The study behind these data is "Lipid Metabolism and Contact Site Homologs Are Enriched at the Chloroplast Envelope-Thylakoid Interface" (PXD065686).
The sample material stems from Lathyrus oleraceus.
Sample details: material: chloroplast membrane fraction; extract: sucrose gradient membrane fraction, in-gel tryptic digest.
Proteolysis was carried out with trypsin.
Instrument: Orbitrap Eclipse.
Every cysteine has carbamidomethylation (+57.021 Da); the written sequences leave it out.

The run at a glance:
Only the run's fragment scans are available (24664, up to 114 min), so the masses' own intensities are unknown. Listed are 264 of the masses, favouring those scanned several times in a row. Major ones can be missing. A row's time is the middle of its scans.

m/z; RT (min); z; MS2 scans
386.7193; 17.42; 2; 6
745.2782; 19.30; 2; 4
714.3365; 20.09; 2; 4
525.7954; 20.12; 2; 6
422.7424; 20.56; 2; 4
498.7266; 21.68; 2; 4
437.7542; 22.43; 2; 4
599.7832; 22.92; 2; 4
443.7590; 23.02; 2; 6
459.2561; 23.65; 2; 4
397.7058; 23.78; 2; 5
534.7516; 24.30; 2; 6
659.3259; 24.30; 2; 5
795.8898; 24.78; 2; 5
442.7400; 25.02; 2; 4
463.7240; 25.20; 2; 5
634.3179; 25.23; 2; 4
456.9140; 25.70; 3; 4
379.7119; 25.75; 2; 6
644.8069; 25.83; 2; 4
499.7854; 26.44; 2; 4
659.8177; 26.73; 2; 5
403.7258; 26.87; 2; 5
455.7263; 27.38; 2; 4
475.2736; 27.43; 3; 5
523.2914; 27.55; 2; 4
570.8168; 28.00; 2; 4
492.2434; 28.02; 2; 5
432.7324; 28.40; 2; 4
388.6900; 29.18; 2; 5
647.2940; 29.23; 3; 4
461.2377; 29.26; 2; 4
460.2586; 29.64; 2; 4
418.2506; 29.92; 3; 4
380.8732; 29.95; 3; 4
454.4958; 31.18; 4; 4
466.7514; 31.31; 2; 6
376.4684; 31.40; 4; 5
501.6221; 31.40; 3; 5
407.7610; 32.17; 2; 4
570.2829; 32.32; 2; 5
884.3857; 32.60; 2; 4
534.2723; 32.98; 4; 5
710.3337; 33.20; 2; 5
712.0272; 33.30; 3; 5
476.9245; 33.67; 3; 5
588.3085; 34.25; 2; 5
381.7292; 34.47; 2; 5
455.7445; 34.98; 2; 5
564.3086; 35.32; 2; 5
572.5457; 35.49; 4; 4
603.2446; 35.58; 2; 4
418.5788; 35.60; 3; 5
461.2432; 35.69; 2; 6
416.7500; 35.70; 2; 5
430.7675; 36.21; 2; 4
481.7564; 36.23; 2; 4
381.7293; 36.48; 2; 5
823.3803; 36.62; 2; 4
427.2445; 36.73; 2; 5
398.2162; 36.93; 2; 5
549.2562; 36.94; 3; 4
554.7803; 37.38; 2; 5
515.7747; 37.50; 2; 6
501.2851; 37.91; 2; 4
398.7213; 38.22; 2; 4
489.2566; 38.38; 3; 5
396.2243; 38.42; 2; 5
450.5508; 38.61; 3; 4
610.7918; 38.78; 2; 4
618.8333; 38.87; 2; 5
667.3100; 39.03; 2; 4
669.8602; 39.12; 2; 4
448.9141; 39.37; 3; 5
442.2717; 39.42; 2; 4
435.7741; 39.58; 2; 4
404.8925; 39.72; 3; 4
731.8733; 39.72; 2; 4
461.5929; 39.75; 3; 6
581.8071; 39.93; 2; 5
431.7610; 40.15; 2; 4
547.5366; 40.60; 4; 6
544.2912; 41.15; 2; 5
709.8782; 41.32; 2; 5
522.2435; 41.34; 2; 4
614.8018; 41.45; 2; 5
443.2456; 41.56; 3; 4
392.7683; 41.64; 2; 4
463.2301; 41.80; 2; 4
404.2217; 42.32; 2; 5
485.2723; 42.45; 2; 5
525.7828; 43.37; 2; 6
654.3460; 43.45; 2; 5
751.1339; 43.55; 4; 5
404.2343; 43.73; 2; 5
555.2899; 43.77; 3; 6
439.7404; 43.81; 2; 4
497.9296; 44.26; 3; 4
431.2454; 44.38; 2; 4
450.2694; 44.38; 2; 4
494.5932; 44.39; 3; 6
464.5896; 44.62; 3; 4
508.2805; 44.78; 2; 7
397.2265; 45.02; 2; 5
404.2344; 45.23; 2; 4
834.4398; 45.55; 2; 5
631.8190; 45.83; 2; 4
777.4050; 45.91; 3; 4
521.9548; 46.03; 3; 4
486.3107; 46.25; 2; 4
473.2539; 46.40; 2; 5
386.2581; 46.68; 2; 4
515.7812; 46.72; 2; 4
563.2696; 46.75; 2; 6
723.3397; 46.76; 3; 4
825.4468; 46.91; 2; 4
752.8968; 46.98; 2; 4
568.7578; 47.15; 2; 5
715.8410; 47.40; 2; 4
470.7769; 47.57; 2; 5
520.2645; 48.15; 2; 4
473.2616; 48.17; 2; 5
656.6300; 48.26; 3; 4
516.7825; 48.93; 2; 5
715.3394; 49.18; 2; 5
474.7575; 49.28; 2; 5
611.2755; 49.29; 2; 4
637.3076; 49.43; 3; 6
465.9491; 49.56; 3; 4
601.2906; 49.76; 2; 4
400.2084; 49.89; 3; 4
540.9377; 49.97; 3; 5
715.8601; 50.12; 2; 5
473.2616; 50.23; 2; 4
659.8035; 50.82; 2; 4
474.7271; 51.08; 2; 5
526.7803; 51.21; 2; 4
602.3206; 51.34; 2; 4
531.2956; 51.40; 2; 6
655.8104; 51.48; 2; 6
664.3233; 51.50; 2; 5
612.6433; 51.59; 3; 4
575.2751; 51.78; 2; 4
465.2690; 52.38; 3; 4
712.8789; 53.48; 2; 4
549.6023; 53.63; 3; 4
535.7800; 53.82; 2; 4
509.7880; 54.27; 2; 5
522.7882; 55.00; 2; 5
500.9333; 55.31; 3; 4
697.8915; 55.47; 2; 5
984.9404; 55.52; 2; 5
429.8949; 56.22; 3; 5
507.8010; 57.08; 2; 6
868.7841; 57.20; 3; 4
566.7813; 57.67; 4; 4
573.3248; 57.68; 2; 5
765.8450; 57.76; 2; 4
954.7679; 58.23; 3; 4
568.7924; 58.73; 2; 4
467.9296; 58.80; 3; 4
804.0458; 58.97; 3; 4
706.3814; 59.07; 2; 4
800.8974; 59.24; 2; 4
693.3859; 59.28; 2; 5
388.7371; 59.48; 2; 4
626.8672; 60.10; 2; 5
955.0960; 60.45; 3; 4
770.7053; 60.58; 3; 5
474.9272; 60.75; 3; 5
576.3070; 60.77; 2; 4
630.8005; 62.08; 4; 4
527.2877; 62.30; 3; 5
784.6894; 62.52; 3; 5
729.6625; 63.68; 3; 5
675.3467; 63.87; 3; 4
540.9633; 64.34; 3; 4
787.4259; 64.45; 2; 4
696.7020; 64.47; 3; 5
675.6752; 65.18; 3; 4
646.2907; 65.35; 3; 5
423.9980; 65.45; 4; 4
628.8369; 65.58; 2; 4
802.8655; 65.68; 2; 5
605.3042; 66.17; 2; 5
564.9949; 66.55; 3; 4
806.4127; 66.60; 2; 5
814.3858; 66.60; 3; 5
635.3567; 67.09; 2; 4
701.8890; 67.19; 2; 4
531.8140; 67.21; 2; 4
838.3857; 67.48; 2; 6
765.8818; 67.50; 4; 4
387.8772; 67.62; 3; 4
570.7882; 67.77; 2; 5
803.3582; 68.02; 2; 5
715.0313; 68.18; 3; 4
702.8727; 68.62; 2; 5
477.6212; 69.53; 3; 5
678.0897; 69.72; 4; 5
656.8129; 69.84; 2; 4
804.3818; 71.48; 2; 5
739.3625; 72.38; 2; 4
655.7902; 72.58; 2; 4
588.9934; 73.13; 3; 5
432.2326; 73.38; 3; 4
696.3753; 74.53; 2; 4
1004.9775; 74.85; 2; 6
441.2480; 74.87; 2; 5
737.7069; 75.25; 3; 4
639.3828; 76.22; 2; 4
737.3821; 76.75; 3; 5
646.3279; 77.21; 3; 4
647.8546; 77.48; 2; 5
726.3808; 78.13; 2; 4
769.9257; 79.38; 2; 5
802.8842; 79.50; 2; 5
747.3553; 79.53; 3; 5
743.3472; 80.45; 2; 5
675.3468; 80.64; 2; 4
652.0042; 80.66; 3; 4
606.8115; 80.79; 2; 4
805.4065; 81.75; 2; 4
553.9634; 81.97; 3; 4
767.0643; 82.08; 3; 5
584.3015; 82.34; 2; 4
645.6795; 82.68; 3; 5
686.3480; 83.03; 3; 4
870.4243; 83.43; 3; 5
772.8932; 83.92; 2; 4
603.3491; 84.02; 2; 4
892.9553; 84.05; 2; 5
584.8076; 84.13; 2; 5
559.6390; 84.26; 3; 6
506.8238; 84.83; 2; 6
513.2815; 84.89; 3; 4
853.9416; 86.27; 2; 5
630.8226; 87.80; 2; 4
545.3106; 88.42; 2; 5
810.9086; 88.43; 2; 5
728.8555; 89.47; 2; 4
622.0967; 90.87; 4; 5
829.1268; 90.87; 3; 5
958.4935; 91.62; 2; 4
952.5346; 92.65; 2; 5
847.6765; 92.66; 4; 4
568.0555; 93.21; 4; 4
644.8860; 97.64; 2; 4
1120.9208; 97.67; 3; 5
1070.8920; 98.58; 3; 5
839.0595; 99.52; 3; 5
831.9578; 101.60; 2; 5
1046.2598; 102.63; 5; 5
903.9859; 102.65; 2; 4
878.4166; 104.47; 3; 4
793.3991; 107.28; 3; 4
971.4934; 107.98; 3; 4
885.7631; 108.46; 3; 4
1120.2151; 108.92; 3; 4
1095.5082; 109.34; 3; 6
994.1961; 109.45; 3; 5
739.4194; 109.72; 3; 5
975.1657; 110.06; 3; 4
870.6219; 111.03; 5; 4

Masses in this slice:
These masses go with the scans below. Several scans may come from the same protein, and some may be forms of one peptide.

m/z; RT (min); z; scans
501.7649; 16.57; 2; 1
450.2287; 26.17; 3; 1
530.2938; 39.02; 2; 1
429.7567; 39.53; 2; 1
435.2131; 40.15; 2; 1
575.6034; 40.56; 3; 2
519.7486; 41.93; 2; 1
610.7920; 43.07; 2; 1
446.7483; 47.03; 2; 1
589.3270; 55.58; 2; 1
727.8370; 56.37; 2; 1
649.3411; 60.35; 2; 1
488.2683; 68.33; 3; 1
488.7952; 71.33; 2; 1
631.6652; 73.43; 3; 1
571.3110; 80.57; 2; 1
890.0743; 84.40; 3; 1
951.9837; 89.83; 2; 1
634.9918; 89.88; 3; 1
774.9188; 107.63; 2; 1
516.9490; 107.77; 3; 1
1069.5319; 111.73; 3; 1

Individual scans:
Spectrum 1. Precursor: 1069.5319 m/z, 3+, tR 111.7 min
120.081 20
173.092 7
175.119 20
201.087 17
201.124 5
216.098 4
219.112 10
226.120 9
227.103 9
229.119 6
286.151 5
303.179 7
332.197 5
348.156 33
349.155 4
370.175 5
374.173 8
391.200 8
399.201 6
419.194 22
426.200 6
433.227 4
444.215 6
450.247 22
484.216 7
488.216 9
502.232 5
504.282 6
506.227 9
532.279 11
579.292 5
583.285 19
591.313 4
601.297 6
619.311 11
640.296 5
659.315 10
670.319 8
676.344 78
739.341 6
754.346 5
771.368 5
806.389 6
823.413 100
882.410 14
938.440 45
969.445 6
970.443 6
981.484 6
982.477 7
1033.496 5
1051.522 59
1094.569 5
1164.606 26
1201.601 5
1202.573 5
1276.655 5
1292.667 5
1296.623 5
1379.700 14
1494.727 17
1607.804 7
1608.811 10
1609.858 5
Top candidate: AEFALSPQGSNVGNQVIDSQILDFPEFQR
Confidence in the match: firm
Source protein: PROP1-like PPR domain-containing protein (KIW84_074136, A0A9D4VTC2)
Ion assignments:
  120.08 F immonium
  173.09 a2
  175.12 y1
  201.09 b2
  201.12 int LS
  216.10 int SQ
  219.11 int FA
  226.12 int PQ
  227.10 int PE
  229.12 int ID
  286.15 y2-NH3
  303.18 y2
  332.20 int FAL
  348.16 b3
  370.18 int SPQG
  374.17 int FPE
  391.20 a4
  399.20 int VGNQ
  419.19 b4
  450.25 y3
  484.22 int PQGSN
  502.23 int PEFQ
  504.28 a5
  532.28 b5
  579.29 y4
  583.29 int PQGSNV
  591.31 a6
  601.30 b6-H2O
  619.31 b6
  659.32 y5-NH3
  676.34 y5
  806.39 y6-NH3
  823.41 y6
  938.44 y7
  1051.52 y8
  1164.61 y9
  1292.67 y10
  1379.70 y11
  1494.73 y12
  1607.80 y13
  1608.81 y13 iso1

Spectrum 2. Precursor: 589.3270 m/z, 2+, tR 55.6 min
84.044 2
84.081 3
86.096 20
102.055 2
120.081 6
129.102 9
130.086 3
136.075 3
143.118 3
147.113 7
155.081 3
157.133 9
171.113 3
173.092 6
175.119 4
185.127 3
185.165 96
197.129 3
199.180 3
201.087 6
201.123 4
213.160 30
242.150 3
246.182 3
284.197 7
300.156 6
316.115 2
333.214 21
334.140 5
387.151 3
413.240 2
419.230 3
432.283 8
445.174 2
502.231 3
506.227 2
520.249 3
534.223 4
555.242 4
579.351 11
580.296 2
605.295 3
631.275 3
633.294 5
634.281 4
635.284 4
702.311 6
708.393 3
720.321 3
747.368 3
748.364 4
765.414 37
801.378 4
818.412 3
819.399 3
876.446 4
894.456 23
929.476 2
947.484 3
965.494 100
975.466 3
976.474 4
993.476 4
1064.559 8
Top candidate: LVAEGEFVSVK
Confidence in the match: firm
Source protein: Protein translocase subunit SecA, chloroplastic (SecA, Q41062)
Ion assignments:
  84.04 E-H2O immonium
  84.08 K-NH3 immonium
  86.10 L/I immonium
  102.06 E immonium
  120.08 F immonium
  129.10 y1-H2O
  130.09 y1-NH3
  143.12 int VA-CO
  147.11 y1
  171.11 int VA
  173.09 int AE-CO
  185.17 a2
  201.09 int AE
  213.16 b2
  246.18 y2
  284.20 b3
  300.16 int VAE
  316.12 int EGE
  333.21 y3
  334.14 int GEF
  387.15 int AEGE
  413.24 b4
  432.28 y4
  579.35 y5
  708.39 y6
  765.41 y7
  876.45 y8-H2O
  894.46 y8
  947.48 y9-H2O
  965.49 y9
  1064.56 y10

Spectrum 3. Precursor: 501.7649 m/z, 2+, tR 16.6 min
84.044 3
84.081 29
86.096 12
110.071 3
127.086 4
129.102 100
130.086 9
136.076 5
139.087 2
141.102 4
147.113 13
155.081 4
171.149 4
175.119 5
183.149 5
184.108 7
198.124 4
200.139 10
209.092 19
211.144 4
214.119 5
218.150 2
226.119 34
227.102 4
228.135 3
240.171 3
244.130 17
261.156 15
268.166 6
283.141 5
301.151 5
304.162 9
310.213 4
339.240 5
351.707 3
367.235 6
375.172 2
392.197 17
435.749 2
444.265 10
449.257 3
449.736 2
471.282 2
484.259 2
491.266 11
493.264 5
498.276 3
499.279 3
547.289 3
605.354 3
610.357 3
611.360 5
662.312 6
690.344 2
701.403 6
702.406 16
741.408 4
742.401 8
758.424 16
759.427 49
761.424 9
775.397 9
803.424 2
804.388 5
Top candidate: NLLDKDER
Confidence in the match: good
Source protein: 30S ribosomal protein S6 (KIW84_014456, A0A9D5BN81)
Ion assignments:
  84.04 E-H2O immonium
  84.08 K-NH3 immonium
  86.10 L/I immonium
  175.12 y1
  200.14 a2
  228.14 b2
  304.16 y2
  547.29 y4
  662.31 y5
  775.40 y6
Further peaks fit a co-eluting peptide: DKGPIVMNK (2+, m/z 501.28): y1 147.11, b2 244.13, y2 261.16, b3 301.15, y3 392.20, y4 491.27, b6 610.36, y6 701.40, y7 758.42

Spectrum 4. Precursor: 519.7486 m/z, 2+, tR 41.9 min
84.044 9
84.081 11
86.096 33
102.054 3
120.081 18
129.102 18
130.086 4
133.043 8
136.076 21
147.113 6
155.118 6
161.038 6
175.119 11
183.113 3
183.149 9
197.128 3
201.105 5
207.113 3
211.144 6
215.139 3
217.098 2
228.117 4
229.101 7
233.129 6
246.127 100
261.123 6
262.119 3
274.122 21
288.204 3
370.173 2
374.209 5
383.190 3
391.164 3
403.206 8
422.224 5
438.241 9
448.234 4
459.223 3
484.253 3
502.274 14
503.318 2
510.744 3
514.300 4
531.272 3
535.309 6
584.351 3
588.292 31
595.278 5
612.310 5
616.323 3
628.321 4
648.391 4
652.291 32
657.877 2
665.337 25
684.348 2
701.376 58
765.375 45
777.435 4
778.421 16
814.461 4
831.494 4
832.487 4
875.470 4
Top candidate: CIIGM[+15.9949]CLR
Confidence in the match: firm
Source protein: PROP1-like PPR domain-containing protein (KIW84_074136, A0A9D4VTC2)
Ion assignments:
  86.10 L/I immonium
  133.04 a1
  175.12 y1
  246.13 a2
  274.12 b2
  288.20 y2
  383.19 y6++
  448.23 y3
  510.74 precursor-H2O++
  531.27 y4-CH4SO
  588.29 y5-CH4SO
  652.29 y5
  701.38 y6-CH4SO
  765.38 y6
  814.46 y7-CH4SO
Further peaks fit a co-eluting peptide: KNPGSQIGSAIDKLK (3+, m/z 519.30): y1 147.11, b5 484.25, y4 503.32, b6 612.31, y8 831.49

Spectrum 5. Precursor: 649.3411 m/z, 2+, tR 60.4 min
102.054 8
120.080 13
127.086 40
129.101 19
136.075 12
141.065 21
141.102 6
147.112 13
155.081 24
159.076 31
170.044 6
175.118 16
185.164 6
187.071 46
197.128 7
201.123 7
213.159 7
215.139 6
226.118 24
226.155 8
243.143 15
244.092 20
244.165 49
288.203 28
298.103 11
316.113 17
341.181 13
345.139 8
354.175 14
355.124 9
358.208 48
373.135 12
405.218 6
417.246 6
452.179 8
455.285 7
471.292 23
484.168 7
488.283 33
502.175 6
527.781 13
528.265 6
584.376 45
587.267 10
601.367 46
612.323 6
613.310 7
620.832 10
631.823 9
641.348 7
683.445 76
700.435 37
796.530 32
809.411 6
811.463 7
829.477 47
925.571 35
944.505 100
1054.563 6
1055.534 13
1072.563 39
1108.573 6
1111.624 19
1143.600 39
Top candidate: GPAQDEVIAELR
Confidence in the match: firm
Source protein: Protein translocase subunit SecA, chloroplastic (SecA, Q41062)
Ion assignments:
  102.05 E immonium
  127.09 a2
  155.08 b2
  175.12 y1
  185.16 int VI-CO
  213.16 int VI
  226.12 b3
  244.09 int QD
  288.20 y2
  354.18 b4
  355.12 int QDE-H2O
  373.14 int QDE
  417.25 y3
  452.18 b5-NH3
  488.28 y4
  527.78 y9-H2O++
  601.37 y5
  612.32 y11-NH3++
  620.83 y11++
  700.44 y6
  811.46 y7-H2O
  829.48 y7
  944.51 y8
  1055.53 y9-NH3
  1072.56 y9
  1143.60 y10

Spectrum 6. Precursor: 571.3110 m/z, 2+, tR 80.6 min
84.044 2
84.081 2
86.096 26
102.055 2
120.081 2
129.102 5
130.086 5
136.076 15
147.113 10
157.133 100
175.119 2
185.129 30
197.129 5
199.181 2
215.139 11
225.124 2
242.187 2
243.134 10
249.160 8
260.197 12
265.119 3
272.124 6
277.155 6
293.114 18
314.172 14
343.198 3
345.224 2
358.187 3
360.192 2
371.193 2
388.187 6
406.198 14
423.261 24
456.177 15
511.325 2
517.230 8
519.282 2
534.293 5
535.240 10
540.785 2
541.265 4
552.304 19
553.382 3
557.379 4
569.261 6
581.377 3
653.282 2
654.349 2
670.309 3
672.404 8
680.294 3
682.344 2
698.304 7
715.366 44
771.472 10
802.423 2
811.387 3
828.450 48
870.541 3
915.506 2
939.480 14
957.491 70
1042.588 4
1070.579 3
Top candidate: ALELYEYLK
Confidence in the match: firm
Source protein: PROP1-like PPR domain-containing protein (KIW84_074136, A0A9D4VTC2)
Ion assignments:
  84.04 E-H2O immonium
  84.08 K-NH3 immonium
  86.10 L/I immonium
  102.06 E immonium
  129.10 y1-H2O
  130.09 y1-NH3
  136.08 Y immonium
  147.11 y1
  157.13 a2
  185.13 b2
  215.14 int LE-CO
  225.12 int LE-H2O
  242.19 y2-H2O
  243.13 int LE
  249.16 int LY-CO
  260.20 y2
  265.12 int YE-CO
  277.16 int LY
  293.11 int YE
  314.17 b3
  358.19 y5++
  388.19 int ELY-H2O
  406.20 int ELY
  423.26 y3
  456.18 int YEY
  519.28 int LELY
  534.29 y4-H2O
  535.24 int ELYE
  552.30 y4
  569.26 int LYEY
  715.37 y5
  828.45 y6
  939.48 y7-H2O
  957.49 y7
  1070.58 y8
Further peaks fit a co-eluting peptide: VGDVVDLVGLR (2+, m/z 571.33): y1 175.12, b3 272.12, y3 345.22, b4 371.19, y5 557.38, y6 672.40, y7 771.47, y8 870.54, y10 1042.59

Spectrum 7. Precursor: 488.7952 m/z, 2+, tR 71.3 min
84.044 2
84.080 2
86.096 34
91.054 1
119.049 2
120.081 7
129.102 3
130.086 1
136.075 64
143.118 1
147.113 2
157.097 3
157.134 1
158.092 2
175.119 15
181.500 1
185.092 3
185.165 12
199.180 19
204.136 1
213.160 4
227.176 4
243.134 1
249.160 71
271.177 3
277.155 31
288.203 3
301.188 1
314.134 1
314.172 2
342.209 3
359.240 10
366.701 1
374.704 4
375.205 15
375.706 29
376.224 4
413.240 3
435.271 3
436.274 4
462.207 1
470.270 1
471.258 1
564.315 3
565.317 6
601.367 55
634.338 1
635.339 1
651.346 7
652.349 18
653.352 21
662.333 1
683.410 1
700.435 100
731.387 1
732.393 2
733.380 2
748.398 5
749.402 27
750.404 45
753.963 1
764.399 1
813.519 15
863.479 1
Top candidate: YLVIEALR
Confidence in the match: firm
Source protein: Magnesium-chelatase subunit ChlD, chloroplastic (CHLD, O22437)
Ion assignments:
  84.04 E-H2O immonium
  86.10 L/I immonium
  136.08 Y immonium
  158.09 y1-NH3
  175.12 y1
  185.17 int LV-CO
  213.16 int LV
  243.13 int IE
  249.16 a2
  271.18 y2-NH3
  277.16 b2
  288.20 y2
  301.19 y5++
  314.17 int IEA
  359.24 y3
  376.22 b3
  413.24 int VIEA
  470.27 y4-H2O
  471.26 y4-NH3
  601.37 y5
  683.41 y6-NH3
  700.44 y6
  813.52 y7
Further peaks fit a co-eluting peptide: LLPSEFLR (2+, m/z 487.79): b2 227.18, y3 435.27, y4 564.32, y5 651.35, y6 748.40

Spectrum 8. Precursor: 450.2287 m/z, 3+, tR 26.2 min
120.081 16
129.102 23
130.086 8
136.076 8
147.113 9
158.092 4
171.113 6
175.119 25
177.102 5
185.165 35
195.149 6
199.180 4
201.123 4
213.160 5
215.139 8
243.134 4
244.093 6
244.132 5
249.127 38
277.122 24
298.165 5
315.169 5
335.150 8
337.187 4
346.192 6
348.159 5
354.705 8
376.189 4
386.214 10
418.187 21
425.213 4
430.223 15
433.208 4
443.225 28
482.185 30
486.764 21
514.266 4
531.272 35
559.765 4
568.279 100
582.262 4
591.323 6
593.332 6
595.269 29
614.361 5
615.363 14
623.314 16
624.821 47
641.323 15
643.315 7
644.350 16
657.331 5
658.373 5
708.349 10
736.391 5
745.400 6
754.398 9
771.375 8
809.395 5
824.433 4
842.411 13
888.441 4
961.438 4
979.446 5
Top candidate: KDGAAPTLIM[+15.9949]CR
Confidence in the match: firm
Source protein: PROP1-like PPR domain-containing protein (KIW84_074136, A0A9D4VTC2)
Ion assignments:
  158.09 y1-NH3
  175.12 y1
  244.09 int DGA
  244.13 b2
  335.15 y2
  418.19 y3-CH4SO
  425.21 b5-H2O
  443.23 b5
  482.19 y3
  531.27 y4-CH4SO
  595.27 y4
  623.31 b7-H2O
  641.32 b7
  644.35 y5-CH4SO
  708.35 y5
  736.39 b8-H2O
  745.40 y6-CH4SO
  754.40 b8
  809.40 y6
  888.44 y7-H2O

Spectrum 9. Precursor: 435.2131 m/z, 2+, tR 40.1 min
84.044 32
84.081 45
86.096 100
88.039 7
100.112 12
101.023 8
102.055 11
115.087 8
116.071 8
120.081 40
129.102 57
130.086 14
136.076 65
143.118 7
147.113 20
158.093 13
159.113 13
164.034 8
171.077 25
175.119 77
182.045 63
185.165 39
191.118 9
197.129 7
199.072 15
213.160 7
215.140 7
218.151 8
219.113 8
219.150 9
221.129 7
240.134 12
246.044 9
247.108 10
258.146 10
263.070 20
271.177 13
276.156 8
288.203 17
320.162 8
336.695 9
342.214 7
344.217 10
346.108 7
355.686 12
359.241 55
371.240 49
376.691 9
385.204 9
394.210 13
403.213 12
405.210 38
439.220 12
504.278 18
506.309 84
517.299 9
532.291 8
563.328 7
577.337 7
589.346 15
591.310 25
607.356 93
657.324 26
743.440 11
Top candidate: DM[+15.9949]TFALR
Confidence in the match: firm
Source protein: a variant or close relative of Protein translocase subunit SecA, chloroplastic (SecA, Q41062)
Ion assignments:
  86.10 L/I immonium
  88.04 a1
  120.08 F immonium
  158.09 y1-NH3
  175.12 y1
  199.07 b2-CH4SO
  263.07 b2
  271.18 y2-NH3
  288.20 y2
  320.16 int TFA
  342.21 y3-NH3
  346.11 b3-H2O
  359.24 y3
  403.21 precursor-CH4SO++
  506.31 y4
  589.35 y5-H2O
  607.36 y5

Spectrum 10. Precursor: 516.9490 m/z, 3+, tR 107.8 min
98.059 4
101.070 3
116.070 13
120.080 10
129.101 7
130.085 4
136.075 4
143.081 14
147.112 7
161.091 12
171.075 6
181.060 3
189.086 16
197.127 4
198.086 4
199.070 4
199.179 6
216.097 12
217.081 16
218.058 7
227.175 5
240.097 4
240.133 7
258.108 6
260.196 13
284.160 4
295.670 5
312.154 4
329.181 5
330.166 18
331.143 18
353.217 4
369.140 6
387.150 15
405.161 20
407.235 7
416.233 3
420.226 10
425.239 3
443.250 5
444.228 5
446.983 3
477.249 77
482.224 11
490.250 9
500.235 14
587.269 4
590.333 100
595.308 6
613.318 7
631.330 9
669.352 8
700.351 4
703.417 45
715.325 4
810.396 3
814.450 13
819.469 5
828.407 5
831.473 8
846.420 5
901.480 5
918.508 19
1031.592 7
Top candidate: STSEILSQILGCLK
Confidence in the match: firm
Source protein: PROP1-like PPR domain-containing protein (KIW84_074136, A0A9D4VTC2)
Ion assignments:
  101.07 Q immonium
  129.10 y1-H2O
  130.09 y1-NH3
  147.11 y1
  161.09 a2
  171.08 b2-H2O
  189.09 b2
  198.09 int SQ-H2O
  199.07 int SE-H2O
  199.18 int IL-CO
  216.10 int SQ
  217.08 int SE
  218.06 int GC
  227.18 int IL
  258.11 b3-H2O
  260.20 y2
  295.67 y5++
  312.15 int SEI-H2O
  329.18 int LSQ
  330.17 int SEI
  331.14 int LGC
  387.15 b4-H2O
  405.16 b4
  420.23 y3
  443.25 int SEIL
  444.23 int ILGC
  477.25 y4
  500.24 b5-H2O
  590.33 y5
  613.32 b6-H2O
  631.33 b6
  700.35 b7-H2O
  703.42 y6
  814.45 y7-NH3
  828.41 b8-H2O
  831.47 y7
  846.42 b8
  901.48 y8-NH3
  918.51 y8
  1031.59 y9

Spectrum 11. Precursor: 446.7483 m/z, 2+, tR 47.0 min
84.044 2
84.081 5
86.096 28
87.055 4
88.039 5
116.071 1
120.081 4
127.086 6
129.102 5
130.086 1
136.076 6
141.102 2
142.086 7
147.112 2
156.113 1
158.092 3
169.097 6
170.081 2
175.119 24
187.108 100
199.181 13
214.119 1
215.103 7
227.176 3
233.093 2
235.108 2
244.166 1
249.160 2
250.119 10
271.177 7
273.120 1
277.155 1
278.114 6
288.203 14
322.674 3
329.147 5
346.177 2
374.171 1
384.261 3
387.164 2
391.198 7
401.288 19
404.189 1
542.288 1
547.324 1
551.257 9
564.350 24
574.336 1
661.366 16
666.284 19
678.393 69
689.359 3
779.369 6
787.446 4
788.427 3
Top candidate: DVNYIIR
Confidence in the match: firm
Source protein: Protein translocase subunit SecA, chloroplastic (SecA, Q41062)
Ion assignments:
  86.10 L/I immonium
  87.06 N immonium
  88.04 a1
  136.08 Y immonium
  158.09 y1-NH3
  175.12 y1
  187.11 a2
  199.18 int II-CO
  214.12 int VN
  215.10 b2
  227.18 int II
  249.16 int YI-CO
  250.12 int NY-CO
  271.18 y2-NH3
  277.16 int YI
  278.11 int NY
  288.20 y2
  329.15 b3
  384.26 y3-NH3
  391.20 int NYI
  401.29 y3
  547.32 y4-NH3
  564.35 y4
  661.37 y5-NH3
  678.39 y5

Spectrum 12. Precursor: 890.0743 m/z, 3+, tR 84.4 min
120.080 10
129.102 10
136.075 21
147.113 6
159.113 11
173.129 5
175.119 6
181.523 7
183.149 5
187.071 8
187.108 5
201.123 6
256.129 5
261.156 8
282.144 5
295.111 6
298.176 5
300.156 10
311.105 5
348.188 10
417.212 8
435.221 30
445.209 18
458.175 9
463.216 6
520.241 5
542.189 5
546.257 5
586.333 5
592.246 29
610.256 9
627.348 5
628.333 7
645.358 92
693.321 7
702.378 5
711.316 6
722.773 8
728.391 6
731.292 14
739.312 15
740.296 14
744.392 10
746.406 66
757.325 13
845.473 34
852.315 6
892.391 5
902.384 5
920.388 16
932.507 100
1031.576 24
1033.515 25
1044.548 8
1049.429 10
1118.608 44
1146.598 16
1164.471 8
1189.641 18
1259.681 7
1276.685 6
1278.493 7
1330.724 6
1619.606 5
Top candidate: EGLYM[+15.9949]FYEDNNSASVSVTPLSSNK
Confidence in the match: firm
Source protein: PROP1-like PPR domain-containing protein (KIW84_074136, A0A9D4VTC2)
Ion assignments:
  120.08 F immonium
  129.10 y1-H2O
  136.08 Y immonium
  147.11 y1
  159.11 int SV-CO
  173.13 int VT-CO
  187.07 b2
  187.11 int SV
  201.12 int VT
  261.16 y2
  282.14 b3-H2O
  295.11 int M[+15.9949]F
  298.18 int VTP
  300.16 b3
  311.11 int YM[+15.9949]
  348.19 y3
  417.21 y4-H2O
  435.22 y4
  445.21 b4-H2O
  458.18 int YM[+15.9949]F
  463.22 b4
  546.26 b5-CH4SO
  592.25 b5-H2O
  610.26 b5
  627.35 y6-H2O
  628.33 y6-NH3
  645.36 y6
  693.32 b6-CH4SO
  728.39 y7-H2O
  739.31 b6-H2O
  746.41 y7
  757.33 b6
  845.47 y8
  892.39 a7
  902.38 b7-H2O
  920.39 b7
  932.51 y9
  1031.58 y10
  1049.43 b8
  1118.61 y11
  1189.64 y12
  1276.69 y13
  1278.49 b10
Further peaks fit a co-eluting peptide: ATFEALISQLDGEKEK (2+, m/z 889.96): b5 520.24, y9 1033.52, y10 1146.60, y11 1259.68, y12 1330.72

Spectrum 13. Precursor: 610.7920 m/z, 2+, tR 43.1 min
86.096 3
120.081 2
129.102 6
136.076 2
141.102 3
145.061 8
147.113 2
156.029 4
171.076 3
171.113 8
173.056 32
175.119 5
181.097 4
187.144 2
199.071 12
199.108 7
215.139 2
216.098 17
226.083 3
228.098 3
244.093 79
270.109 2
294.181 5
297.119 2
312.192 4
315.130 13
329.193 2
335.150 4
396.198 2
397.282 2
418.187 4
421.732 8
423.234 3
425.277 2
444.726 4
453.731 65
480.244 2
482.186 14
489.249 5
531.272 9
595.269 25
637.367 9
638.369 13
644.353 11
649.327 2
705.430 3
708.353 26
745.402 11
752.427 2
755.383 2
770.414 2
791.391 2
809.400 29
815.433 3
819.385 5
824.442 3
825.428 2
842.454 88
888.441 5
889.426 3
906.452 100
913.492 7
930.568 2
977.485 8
Relative to scan 8, this peptide measures about 128.09 Da lighter. Recurring here: scan 8's y1, y2, y3, y4, y5 and y6. Shifted by that mass: scan 8's b5 to 315.13 (b4 here).
Top candidate: DGAAPTLIM[+15.9949]CR
Confidence in the match: firm
Source protein: PROP1-like PPR domain-containing protein (KIW84_074136, A0A9D4VTC2)
Ion assignments:
  86.10 L/I immonium
  145.06 a2
  171.11 int PT-CO
  173.06 b2
  175.12 y1
  181.10 int PT-H2O
  187.14 int TL-CO
  199.11 int PT
  215.14 int TL
  216.10 a3
  226.08 b3-H2O
  244.09 b3
  294.18 int PTL-H2O
  297.12 b4-H2O
  312.19 int PTL
  315.13 b4
  335.15 y2
  396.20 y6-H2O++
  418.19 y3-CH4SO
  421.73 y7-CH4SO++
  425.28 int PTLI
  444.73 y7-H2O++
  453.73 y7++
  480.24 y8-H2O++
  482.19 y3
  489.25 y8++
  531.27 y4-CH4SO
  595.27 y4
  644.35 y5-CH4SO
  708.35 y5
  745.40 y6-CH4SO
  791.39 y6-H2O
  809.40 y6
  842.45 y7-CH4SO
  888.44 y7-H2O
  889.43 y7-NH3
  906.45 y7
  913.49 y8-CH4SO
  977.49 y8

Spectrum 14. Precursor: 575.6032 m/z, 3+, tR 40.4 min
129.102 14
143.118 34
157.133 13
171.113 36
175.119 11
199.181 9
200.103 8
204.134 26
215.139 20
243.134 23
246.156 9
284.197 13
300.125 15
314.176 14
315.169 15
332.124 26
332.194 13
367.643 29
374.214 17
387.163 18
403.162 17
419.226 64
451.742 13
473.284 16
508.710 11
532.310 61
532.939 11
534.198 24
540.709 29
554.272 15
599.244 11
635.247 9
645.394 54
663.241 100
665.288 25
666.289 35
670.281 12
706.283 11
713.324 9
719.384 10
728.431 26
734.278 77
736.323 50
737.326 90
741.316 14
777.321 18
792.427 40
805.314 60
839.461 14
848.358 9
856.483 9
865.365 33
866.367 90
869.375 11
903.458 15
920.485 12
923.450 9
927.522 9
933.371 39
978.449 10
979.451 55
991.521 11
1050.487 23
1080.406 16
Top candidate: RDDM[+15.9949]EAAQM[+15.9949]LLSQGK
Confidence in the match: firm
Source protein: PROP1-like PPR domain-containing protein (KIW84_074136, A0A9D4VTC2)
Ion assignments:
  129.10 y1-H2O
  200.10 int AQ
  204.13 y2
  315.17 y3-NH3
  332.12 b5++
  332.19 y3
  367.64 b6++
  374.21 int M[+15.9949]LL
  387.16 b3
  403.16 b7++
  419.23 y4
  451.74 y8-H2O++
  532.31 y5
  534.20 b4
  540.71 b9++
  554.27 precursor-CH4SO+++
  599.24 b5-CH4SO
  635.25 a5
  645.39 y6
  663.24 b5
  670.28 b6-CH4SO
  706.28 a6
  728.43 y7-CH4SO
  734.28 b6
  741.32 b7-CH4SO
  777.32 a7
  792.43 y7
  805.31 b7
  856.48 y8-CH4SO
  869.38 b8-CH4SO
  903.46 y8-NH3
  920.49 y8
  927.52 y9-CH4SO
  933.37 b8
  991.52 y9
  1080.41 b9

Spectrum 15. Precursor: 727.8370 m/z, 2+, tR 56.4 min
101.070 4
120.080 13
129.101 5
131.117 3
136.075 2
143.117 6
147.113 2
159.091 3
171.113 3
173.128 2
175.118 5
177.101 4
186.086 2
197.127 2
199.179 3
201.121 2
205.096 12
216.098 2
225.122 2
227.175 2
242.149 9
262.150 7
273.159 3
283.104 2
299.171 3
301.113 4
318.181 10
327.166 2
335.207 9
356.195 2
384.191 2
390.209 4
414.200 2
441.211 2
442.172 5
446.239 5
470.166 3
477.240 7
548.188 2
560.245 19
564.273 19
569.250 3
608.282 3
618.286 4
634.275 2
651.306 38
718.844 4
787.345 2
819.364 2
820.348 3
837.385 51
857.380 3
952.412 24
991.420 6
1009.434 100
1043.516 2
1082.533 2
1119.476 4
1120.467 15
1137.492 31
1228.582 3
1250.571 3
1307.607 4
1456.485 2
Top candidate: FGLQGDWSSSQSR
Confidence in the match: firm
Source protein: PROP1-like PPR domain-containing protein (KIW84_074136, A0A9D4VTC2)
Ion assignments:
  101.07 Q immonium
  120.08 F immonium
  143.12 int GL-CO
  159.09 W immonium
  171.11 int GL
  175.12 y1
  177.10 a2
  186.09 int QG
  205.10 b2
  216.10 int SQ
  242.15 int LQ
  262.15 y2
  299.17 int GLQ
  301.11 int QGD
  318.18 b3
  356.20 int GLQG
  390.21 y3
  414.20 int LQGD
  446.24 b4
  477.24 y4
  560.25 y10-H2O++
  564.27 y5
  569.25 y10++
  618.29 b6
  634.28 y6-NH3
  651.31 y6
  787.35 b7-NH3
  837.39 y7
  952.41 y8
  991.42 y9-H2O
  1009.43 y9
  1119.48 y10-H2O
  1120.47 y10-NH3
  1137.49 y10
  1250.57 y11
  1307.61 y12

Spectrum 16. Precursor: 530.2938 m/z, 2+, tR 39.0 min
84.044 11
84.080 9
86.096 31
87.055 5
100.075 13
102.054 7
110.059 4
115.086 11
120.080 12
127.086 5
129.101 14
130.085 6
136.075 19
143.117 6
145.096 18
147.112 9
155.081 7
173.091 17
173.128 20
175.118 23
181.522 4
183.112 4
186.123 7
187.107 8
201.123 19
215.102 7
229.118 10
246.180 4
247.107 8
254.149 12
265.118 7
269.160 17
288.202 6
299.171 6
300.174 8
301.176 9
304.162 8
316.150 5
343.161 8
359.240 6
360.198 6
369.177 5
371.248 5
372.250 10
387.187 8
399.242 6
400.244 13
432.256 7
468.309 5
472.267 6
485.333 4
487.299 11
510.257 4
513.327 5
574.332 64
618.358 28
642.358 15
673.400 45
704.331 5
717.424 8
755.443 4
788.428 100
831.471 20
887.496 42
Top candidate: ATVDVSQAIR
Confidence in the match: good
Ion assignments:
  84.04 Q-NH3 immonium
  86.10 L/I immonium
  145.10 a2
  155.08 b2-H2O
  173.09 b2
  173.13 int TV-CO
  175.12 y1
  183.11 int TV-H2O
  187.11 int VS
  201.12 int TV
  215.10 int VD
  254.15 b3-H2O
  288.20 y2
  316.15 int TVD
  359.24 y3
  369.18 b4-H2O
  387.19 b4
  487.30 y4
  574.33 y5
  673.40 y6
  788.43 y7
  887.50 y8
Further peaks fit a co-eluting peptide: VENVSVSLGR (2+, m/z 530.29): b2 229.12, b3 343.16, y4 432.26, y6 618.36, y7 717.42, y8 831.47

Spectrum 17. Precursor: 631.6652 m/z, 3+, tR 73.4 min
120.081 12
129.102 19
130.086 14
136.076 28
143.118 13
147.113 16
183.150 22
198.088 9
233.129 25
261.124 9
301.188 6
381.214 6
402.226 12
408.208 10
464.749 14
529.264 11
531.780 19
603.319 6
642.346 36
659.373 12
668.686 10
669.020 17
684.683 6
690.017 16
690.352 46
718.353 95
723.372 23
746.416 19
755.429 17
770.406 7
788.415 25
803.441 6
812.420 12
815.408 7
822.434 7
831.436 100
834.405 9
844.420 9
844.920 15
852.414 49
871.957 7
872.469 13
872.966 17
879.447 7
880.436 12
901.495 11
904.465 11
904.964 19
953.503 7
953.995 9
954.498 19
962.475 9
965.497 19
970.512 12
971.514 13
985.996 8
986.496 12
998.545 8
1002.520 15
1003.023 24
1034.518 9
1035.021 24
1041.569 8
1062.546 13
Top candidate: AFRVEDLPIESQM[+15.9949]LTK
Confidence in the match: good
Source protein: Protein translocase subunit SecA, chloroplastic (SecA, Q41062)
Ion assignments:
  120.08 F immonium
  129.10 y1-H2O
  130.09 y1-NH3
  147.11 y1
  464.75 b8++
  531.78 y9++
  603.32 b5
  659.37 y6-CH4SO
  718.35 b6
  723.37 y6
  788.42 y7-CH4SO
  803.44 a7
  831.44 b7
  834.41 y7-H2O
  852.41 y7
  901.50 y8-CH4SO
  965.50 y8
  1041.57 b9
  1062.55 y9

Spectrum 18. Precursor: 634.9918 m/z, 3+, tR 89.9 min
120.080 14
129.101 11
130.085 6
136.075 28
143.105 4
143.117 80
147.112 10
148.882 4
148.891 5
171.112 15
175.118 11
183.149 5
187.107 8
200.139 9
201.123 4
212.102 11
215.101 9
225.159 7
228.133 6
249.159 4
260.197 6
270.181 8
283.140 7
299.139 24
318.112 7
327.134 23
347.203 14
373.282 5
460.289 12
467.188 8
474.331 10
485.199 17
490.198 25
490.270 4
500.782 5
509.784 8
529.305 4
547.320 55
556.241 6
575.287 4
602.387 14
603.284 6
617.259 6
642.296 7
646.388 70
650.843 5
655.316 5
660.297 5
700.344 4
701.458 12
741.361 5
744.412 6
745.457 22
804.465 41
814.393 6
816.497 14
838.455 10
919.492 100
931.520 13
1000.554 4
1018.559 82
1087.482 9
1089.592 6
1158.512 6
Top candidate: YYYLPNASDAVVSLATR
Confidence in the match: firm
Source protein: Magnesium-chelatase subunit ChlD, chloroplastic (CHLD, O22437)
Ion assignments:
  136.08 Y immonium
  143.12 int AV-CO
  171.11 int AV
  175.12 y1
  187.11 int VS
  201.12 int SL
  212.10 int PN
  270.18 int AVV
  283.14 int PNA
  299.14 a2
  327.13 b2
  347.20 y3
  460.29 y4
  485.20 int PNASD
  490.20 b3
  500.78 y10-H2O++
  509.78 y10++
  529.31 y5-H2O
  547.32 y5
  556.24 int PNASDA
  575.29 a4
  603.28 b4
  646.39 y6
  650.84 y13++
  700.34 b5
  745.46 y7
  816.50 y8
  931.52 y9
  1000.55 y10-H2O
  1018.56 y10
  1087.48 b9
  1089.59 y11
  1158.51 b10

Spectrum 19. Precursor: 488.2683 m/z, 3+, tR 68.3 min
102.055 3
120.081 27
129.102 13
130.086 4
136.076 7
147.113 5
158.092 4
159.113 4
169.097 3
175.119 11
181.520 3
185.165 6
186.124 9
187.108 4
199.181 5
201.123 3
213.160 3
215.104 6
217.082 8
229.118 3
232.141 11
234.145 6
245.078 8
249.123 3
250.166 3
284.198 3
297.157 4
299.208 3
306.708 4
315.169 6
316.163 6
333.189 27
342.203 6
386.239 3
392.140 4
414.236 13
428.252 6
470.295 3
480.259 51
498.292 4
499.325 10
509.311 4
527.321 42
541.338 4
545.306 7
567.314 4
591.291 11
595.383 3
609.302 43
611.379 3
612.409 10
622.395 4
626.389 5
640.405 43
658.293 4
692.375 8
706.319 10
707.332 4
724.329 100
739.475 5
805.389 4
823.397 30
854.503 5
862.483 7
Top candidate: GKEVLIVDEFTGR
Confidence in the match: firm
Source protein: Protein translocase subunit SecA, chloroplastic (SecA, Q41062)
Ion assignments:
  102.06 E immonium
  120.08 F immonium
  158.09 y1-NH3
  169.10 b2-NH3
  175.12 y1
  185.17 int VL-CO
  186.12 b2
  187.11 int VD-CO
  201.12 int EV-CO
  213.16 int VL
  215.10 int VD
  217.08 int DE-CO
  229.12 int EV
  232.14 y2
  245.08 int DE
  249.12 int FT
  297.16 b3-H2O
  315.17 b3
  316.16 y3-NH3
  333.19 y3
  342.20 int EVL
  386.24 a4
  414.24 b4
  480.26 y4
  499.33 a5
  509.31 b5-H2O
  527.32 b5
  591.29 y5-H2O
  609.30 y5
  612.41 a6
  622.40 b6-H2O
  640.41 b6
  706.32 y6-H2O
  724.33 y6
  739.48 b7
  805.39 y7-H2O
  823.40 y7
  854.50 b8

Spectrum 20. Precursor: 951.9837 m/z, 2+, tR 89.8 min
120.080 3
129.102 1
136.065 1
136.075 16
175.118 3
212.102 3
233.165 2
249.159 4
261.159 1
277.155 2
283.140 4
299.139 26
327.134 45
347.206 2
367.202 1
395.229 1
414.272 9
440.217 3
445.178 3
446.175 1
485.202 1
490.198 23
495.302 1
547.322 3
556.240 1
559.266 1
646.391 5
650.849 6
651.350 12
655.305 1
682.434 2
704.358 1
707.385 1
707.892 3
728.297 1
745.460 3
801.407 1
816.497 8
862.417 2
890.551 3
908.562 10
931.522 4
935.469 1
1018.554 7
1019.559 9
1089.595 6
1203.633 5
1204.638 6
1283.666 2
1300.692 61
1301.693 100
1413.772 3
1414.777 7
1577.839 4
Same neutral mass as scan 18, in a different charge state and at about the same time. Recurring here: that scan's y5, y6, y7, y8, y9, y10, y11 and y13++.
Top candidate: YYYLPNASDAVVSLATR
Confidence in the match: firm
Source protein: Magnesium-chelatase subunit ChlD, chloroplastic (CHLD, O22437)
Ion assignments:
  136.08 Y immonium
  175.12 y1
  212.10 int PN
  249.16 int YL-CO
  277.16 int YL
  283.14 int PNA
  299.14 a2
  327.13 b2
  347.21 y3
  440.22 int YYL
  485.20 int PNASD
  490.20 b3
  547.32 y5
  556.24 int PNASDA
  646.39 y6
  650.85 y13++
  707.39 y14++
  745.46 y7
  816.50 y8
  931.52 y9
  1018.55 y10
  1089.60 y11
  1203.63 y12
  1204.64 y12 iso1
  1283.67 y13-NH3
  1300.69 y13
  1413.77 y14

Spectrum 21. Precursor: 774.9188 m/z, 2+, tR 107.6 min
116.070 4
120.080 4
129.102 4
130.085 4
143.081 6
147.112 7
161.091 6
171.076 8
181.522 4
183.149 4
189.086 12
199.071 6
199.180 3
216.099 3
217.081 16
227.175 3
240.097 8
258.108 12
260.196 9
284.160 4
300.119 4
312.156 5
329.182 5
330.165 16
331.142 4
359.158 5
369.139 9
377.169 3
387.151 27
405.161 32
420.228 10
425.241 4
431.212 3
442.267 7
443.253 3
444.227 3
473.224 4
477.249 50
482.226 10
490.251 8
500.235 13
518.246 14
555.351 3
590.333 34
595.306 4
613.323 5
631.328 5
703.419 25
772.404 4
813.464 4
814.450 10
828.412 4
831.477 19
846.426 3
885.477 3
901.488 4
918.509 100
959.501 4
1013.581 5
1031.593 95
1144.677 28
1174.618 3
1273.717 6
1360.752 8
Same neutral mass as scan 10, at another charge and at about the same time. The peaks in common include scan 10's y2, y3, y4, y5, y6, y7, y8 and y9.
Top candidate: STSEILSQILGCLK
Confidence in the match: firm
Source protein: PROP1-like PPR domain-containing protein (KIW84_074136, A0A9D4VTC2)
Ion assignments:
  129.10 y1-H2O
  130.09 y1-NH3
  147.11 y1
  161.09 a2
  171.08 b2-H2O
  189.09 b2
  199.07 int SE-H2O
  199.18 int IL-CO
  216.10 int SQ
  217.08 int SE
  227.18 int IL
  258.11 b3-H2O
  260.20 y2
  312.16 int SEI-H2O
  329.18 int LSQ
  330.17 int SEI
  331.14 int LGC
  377.17 a4
  387.15 b4-H2O
  405.16 b4
  420.23 y3
  431.21 int TSEI
  442.27 int ILSQ
  443.25 int SEIL
  444.23 int ILGC
  477.25 y4
  490.25 a5
  500.24 b5-H2O
  518.25 b5
  590.33 y5
  613.32 b6-H2O
  631.33 b6
  703.42 y6
  814.45 y7-NH3
  828.41 b8-H2O
  831.48 y7
  846.43 b8
  901.49 y8-NH3
  918.51 y8
  959.50 b9
  1013.58 y9-H2O
  1031.59 y9
  1144.68 y10
  1273.72 y11
  1360.75 y12

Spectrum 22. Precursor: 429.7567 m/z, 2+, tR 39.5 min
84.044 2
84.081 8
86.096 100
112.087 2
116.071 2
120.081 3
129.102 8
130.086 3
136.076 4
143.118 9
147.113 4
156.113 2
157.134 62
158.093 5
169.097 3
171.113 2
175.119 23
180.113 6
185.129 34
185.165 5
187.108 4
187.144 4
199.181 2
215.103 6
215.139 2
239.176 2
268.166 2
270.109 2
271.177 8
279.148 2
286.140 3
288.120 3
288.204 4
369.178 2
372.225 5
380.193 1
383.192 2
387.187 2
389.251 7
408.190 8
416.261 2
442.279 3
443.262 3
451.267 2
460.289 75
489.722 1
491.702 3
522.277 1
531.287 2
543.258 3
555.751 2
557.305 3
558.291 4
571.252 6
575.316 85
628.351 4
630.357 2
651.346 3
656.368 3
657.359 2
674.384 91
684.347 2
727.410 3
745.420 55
Top candidate: LAVDATLR
Confidence in the match: firm
Source protein: Magnesium-chelatase subunit ChlD, chloroplastic (CHLD, O22437)
Ion assignments:
  86.10 L/I immonium
  112.09 R-NH3 immonium
  143.12 int AV-CO
  157.13 a2
  158.09 y1-NH3
  171.11 int AV
  175.12 y1
  185.13 b2
  187.11 int VD-CO
  187.14 int TL-CO
  215.10 int VD
  215.14 int TL
  270.11 int DAT-H2O
  271.18 y2-NH3
  286.14 int AVD
  288.12 int DAT
  288.20 y2
  372.23 y3-NH3
  387.19 int VDAT
  389.25 y3
  442.28 y4-H2O
  443.26 y4-NH3
  460.29 y4
  557.31 y5-H2O
  558.29 y5-NH3
  575.32 y5
  656.37 y6-H2O
  657.36 y6-NH3
  674.38 y6
  727.41 y7-H2O
  745.42 y7

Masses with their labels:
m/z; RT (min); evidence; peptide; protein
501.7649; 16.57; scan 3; NLLDKDER; 30S ribosomal protein S6 (A0A9D5BN81)
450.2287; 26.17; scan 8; KDGAAPTLIM[+15.9949]CR; PROP1-like PPR domain-containing protein (A0A9D4VTC2)
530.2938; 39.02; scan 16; ATVDVSQAIR; -
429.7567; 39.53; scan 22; LAVDATLR; CHLD
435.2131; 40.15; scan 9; DM[+15.9949]TFALR; a variant or close relative of SecA
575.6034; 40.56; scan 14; RDDM[+15.9949]EAAQM[+15.9949]LLSQGK; PROP1-like PPR domain-containing protein (A0A9D4VTC2)
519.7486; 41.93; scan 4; CIIGM[+15.9949]CLR; PROP1-like PPR domain-containing protein (A0A9D4VTC2)
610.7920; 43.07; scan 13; DGAAPTLIM[+15.9949]CR; PROP1-like PPR domain-containing protein (A0A9D4VTC2)
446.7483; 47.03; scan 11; DVNYIIR; SecA
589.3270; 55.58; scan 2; LVAEGEFVSVK; SecA
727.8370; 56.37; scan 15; FGLQGDWSSSQSR; PROP1-like PPR domain-containing protein (A0A9D4VTC2)
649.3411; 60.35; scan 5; GPAQDEVIAELR; SecA
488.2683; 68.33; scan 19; GKEVLIVDEFTGR; SecA
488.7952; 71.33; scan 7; YLVIEALR; CHLD
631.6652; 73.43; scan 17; AFRVEDLPIESQM[+15.9949]LTK; SecA
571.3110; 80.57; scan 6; ALELYEYLK; PROP1-like PPR domain-containing protein (A0A9D4VTC2)
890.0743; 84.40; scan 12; EGLYM[+15.9949]FYEDNNSASVSVTPLSSNK; PROP1-like PPR domain-containing protein (A0A9D4VTC2)
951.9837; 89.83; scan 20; YYYLPNASDAVVSLATR; CHLD
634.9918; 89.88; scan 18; YYYLPNASDAVVSLATR; CHLD
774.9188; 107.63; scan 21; STSEILSQILGCLK; PROP1-like PPR domain-containing protein (A0A9D4VTC2)
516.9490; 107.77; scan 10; STSEILSQILGCLK; PROP1-like PPR domain-containing protein (A0A9D4VTC2)
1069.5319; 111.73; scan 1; AEFALSPQGSNVGNQVIDSQILDFPEFQR; PROP1-like PPR domain-containing protein (A0A9D4VTC2)

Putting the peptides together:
- Scans 1, 4, 6, 8, 10, 12, 13, 14, 15 and 21: 9 peptides of PROP1-like PPR domain-containing protein (KIW84_074136, A0A9D4VTC2). These scans cover residues 112-140, 293-316, 730-738, 794-828, 872-885 and 1055-1067 of its 1087 residues.
- Scans 2, 5, 9, 11, 17 and 19: 6 peptides of Protein translocase subunit SecA, chloroplastic (SecA, Q41062) or of its close relatives.
- Scans 7, 18, 20 and 22: 3 peptides of Magnesium-chelatase subunit ChlD, chloroplastic (CHLD, O22437). These scans cover residues 340-347, 505-512 and 729-745 of its 754 residues.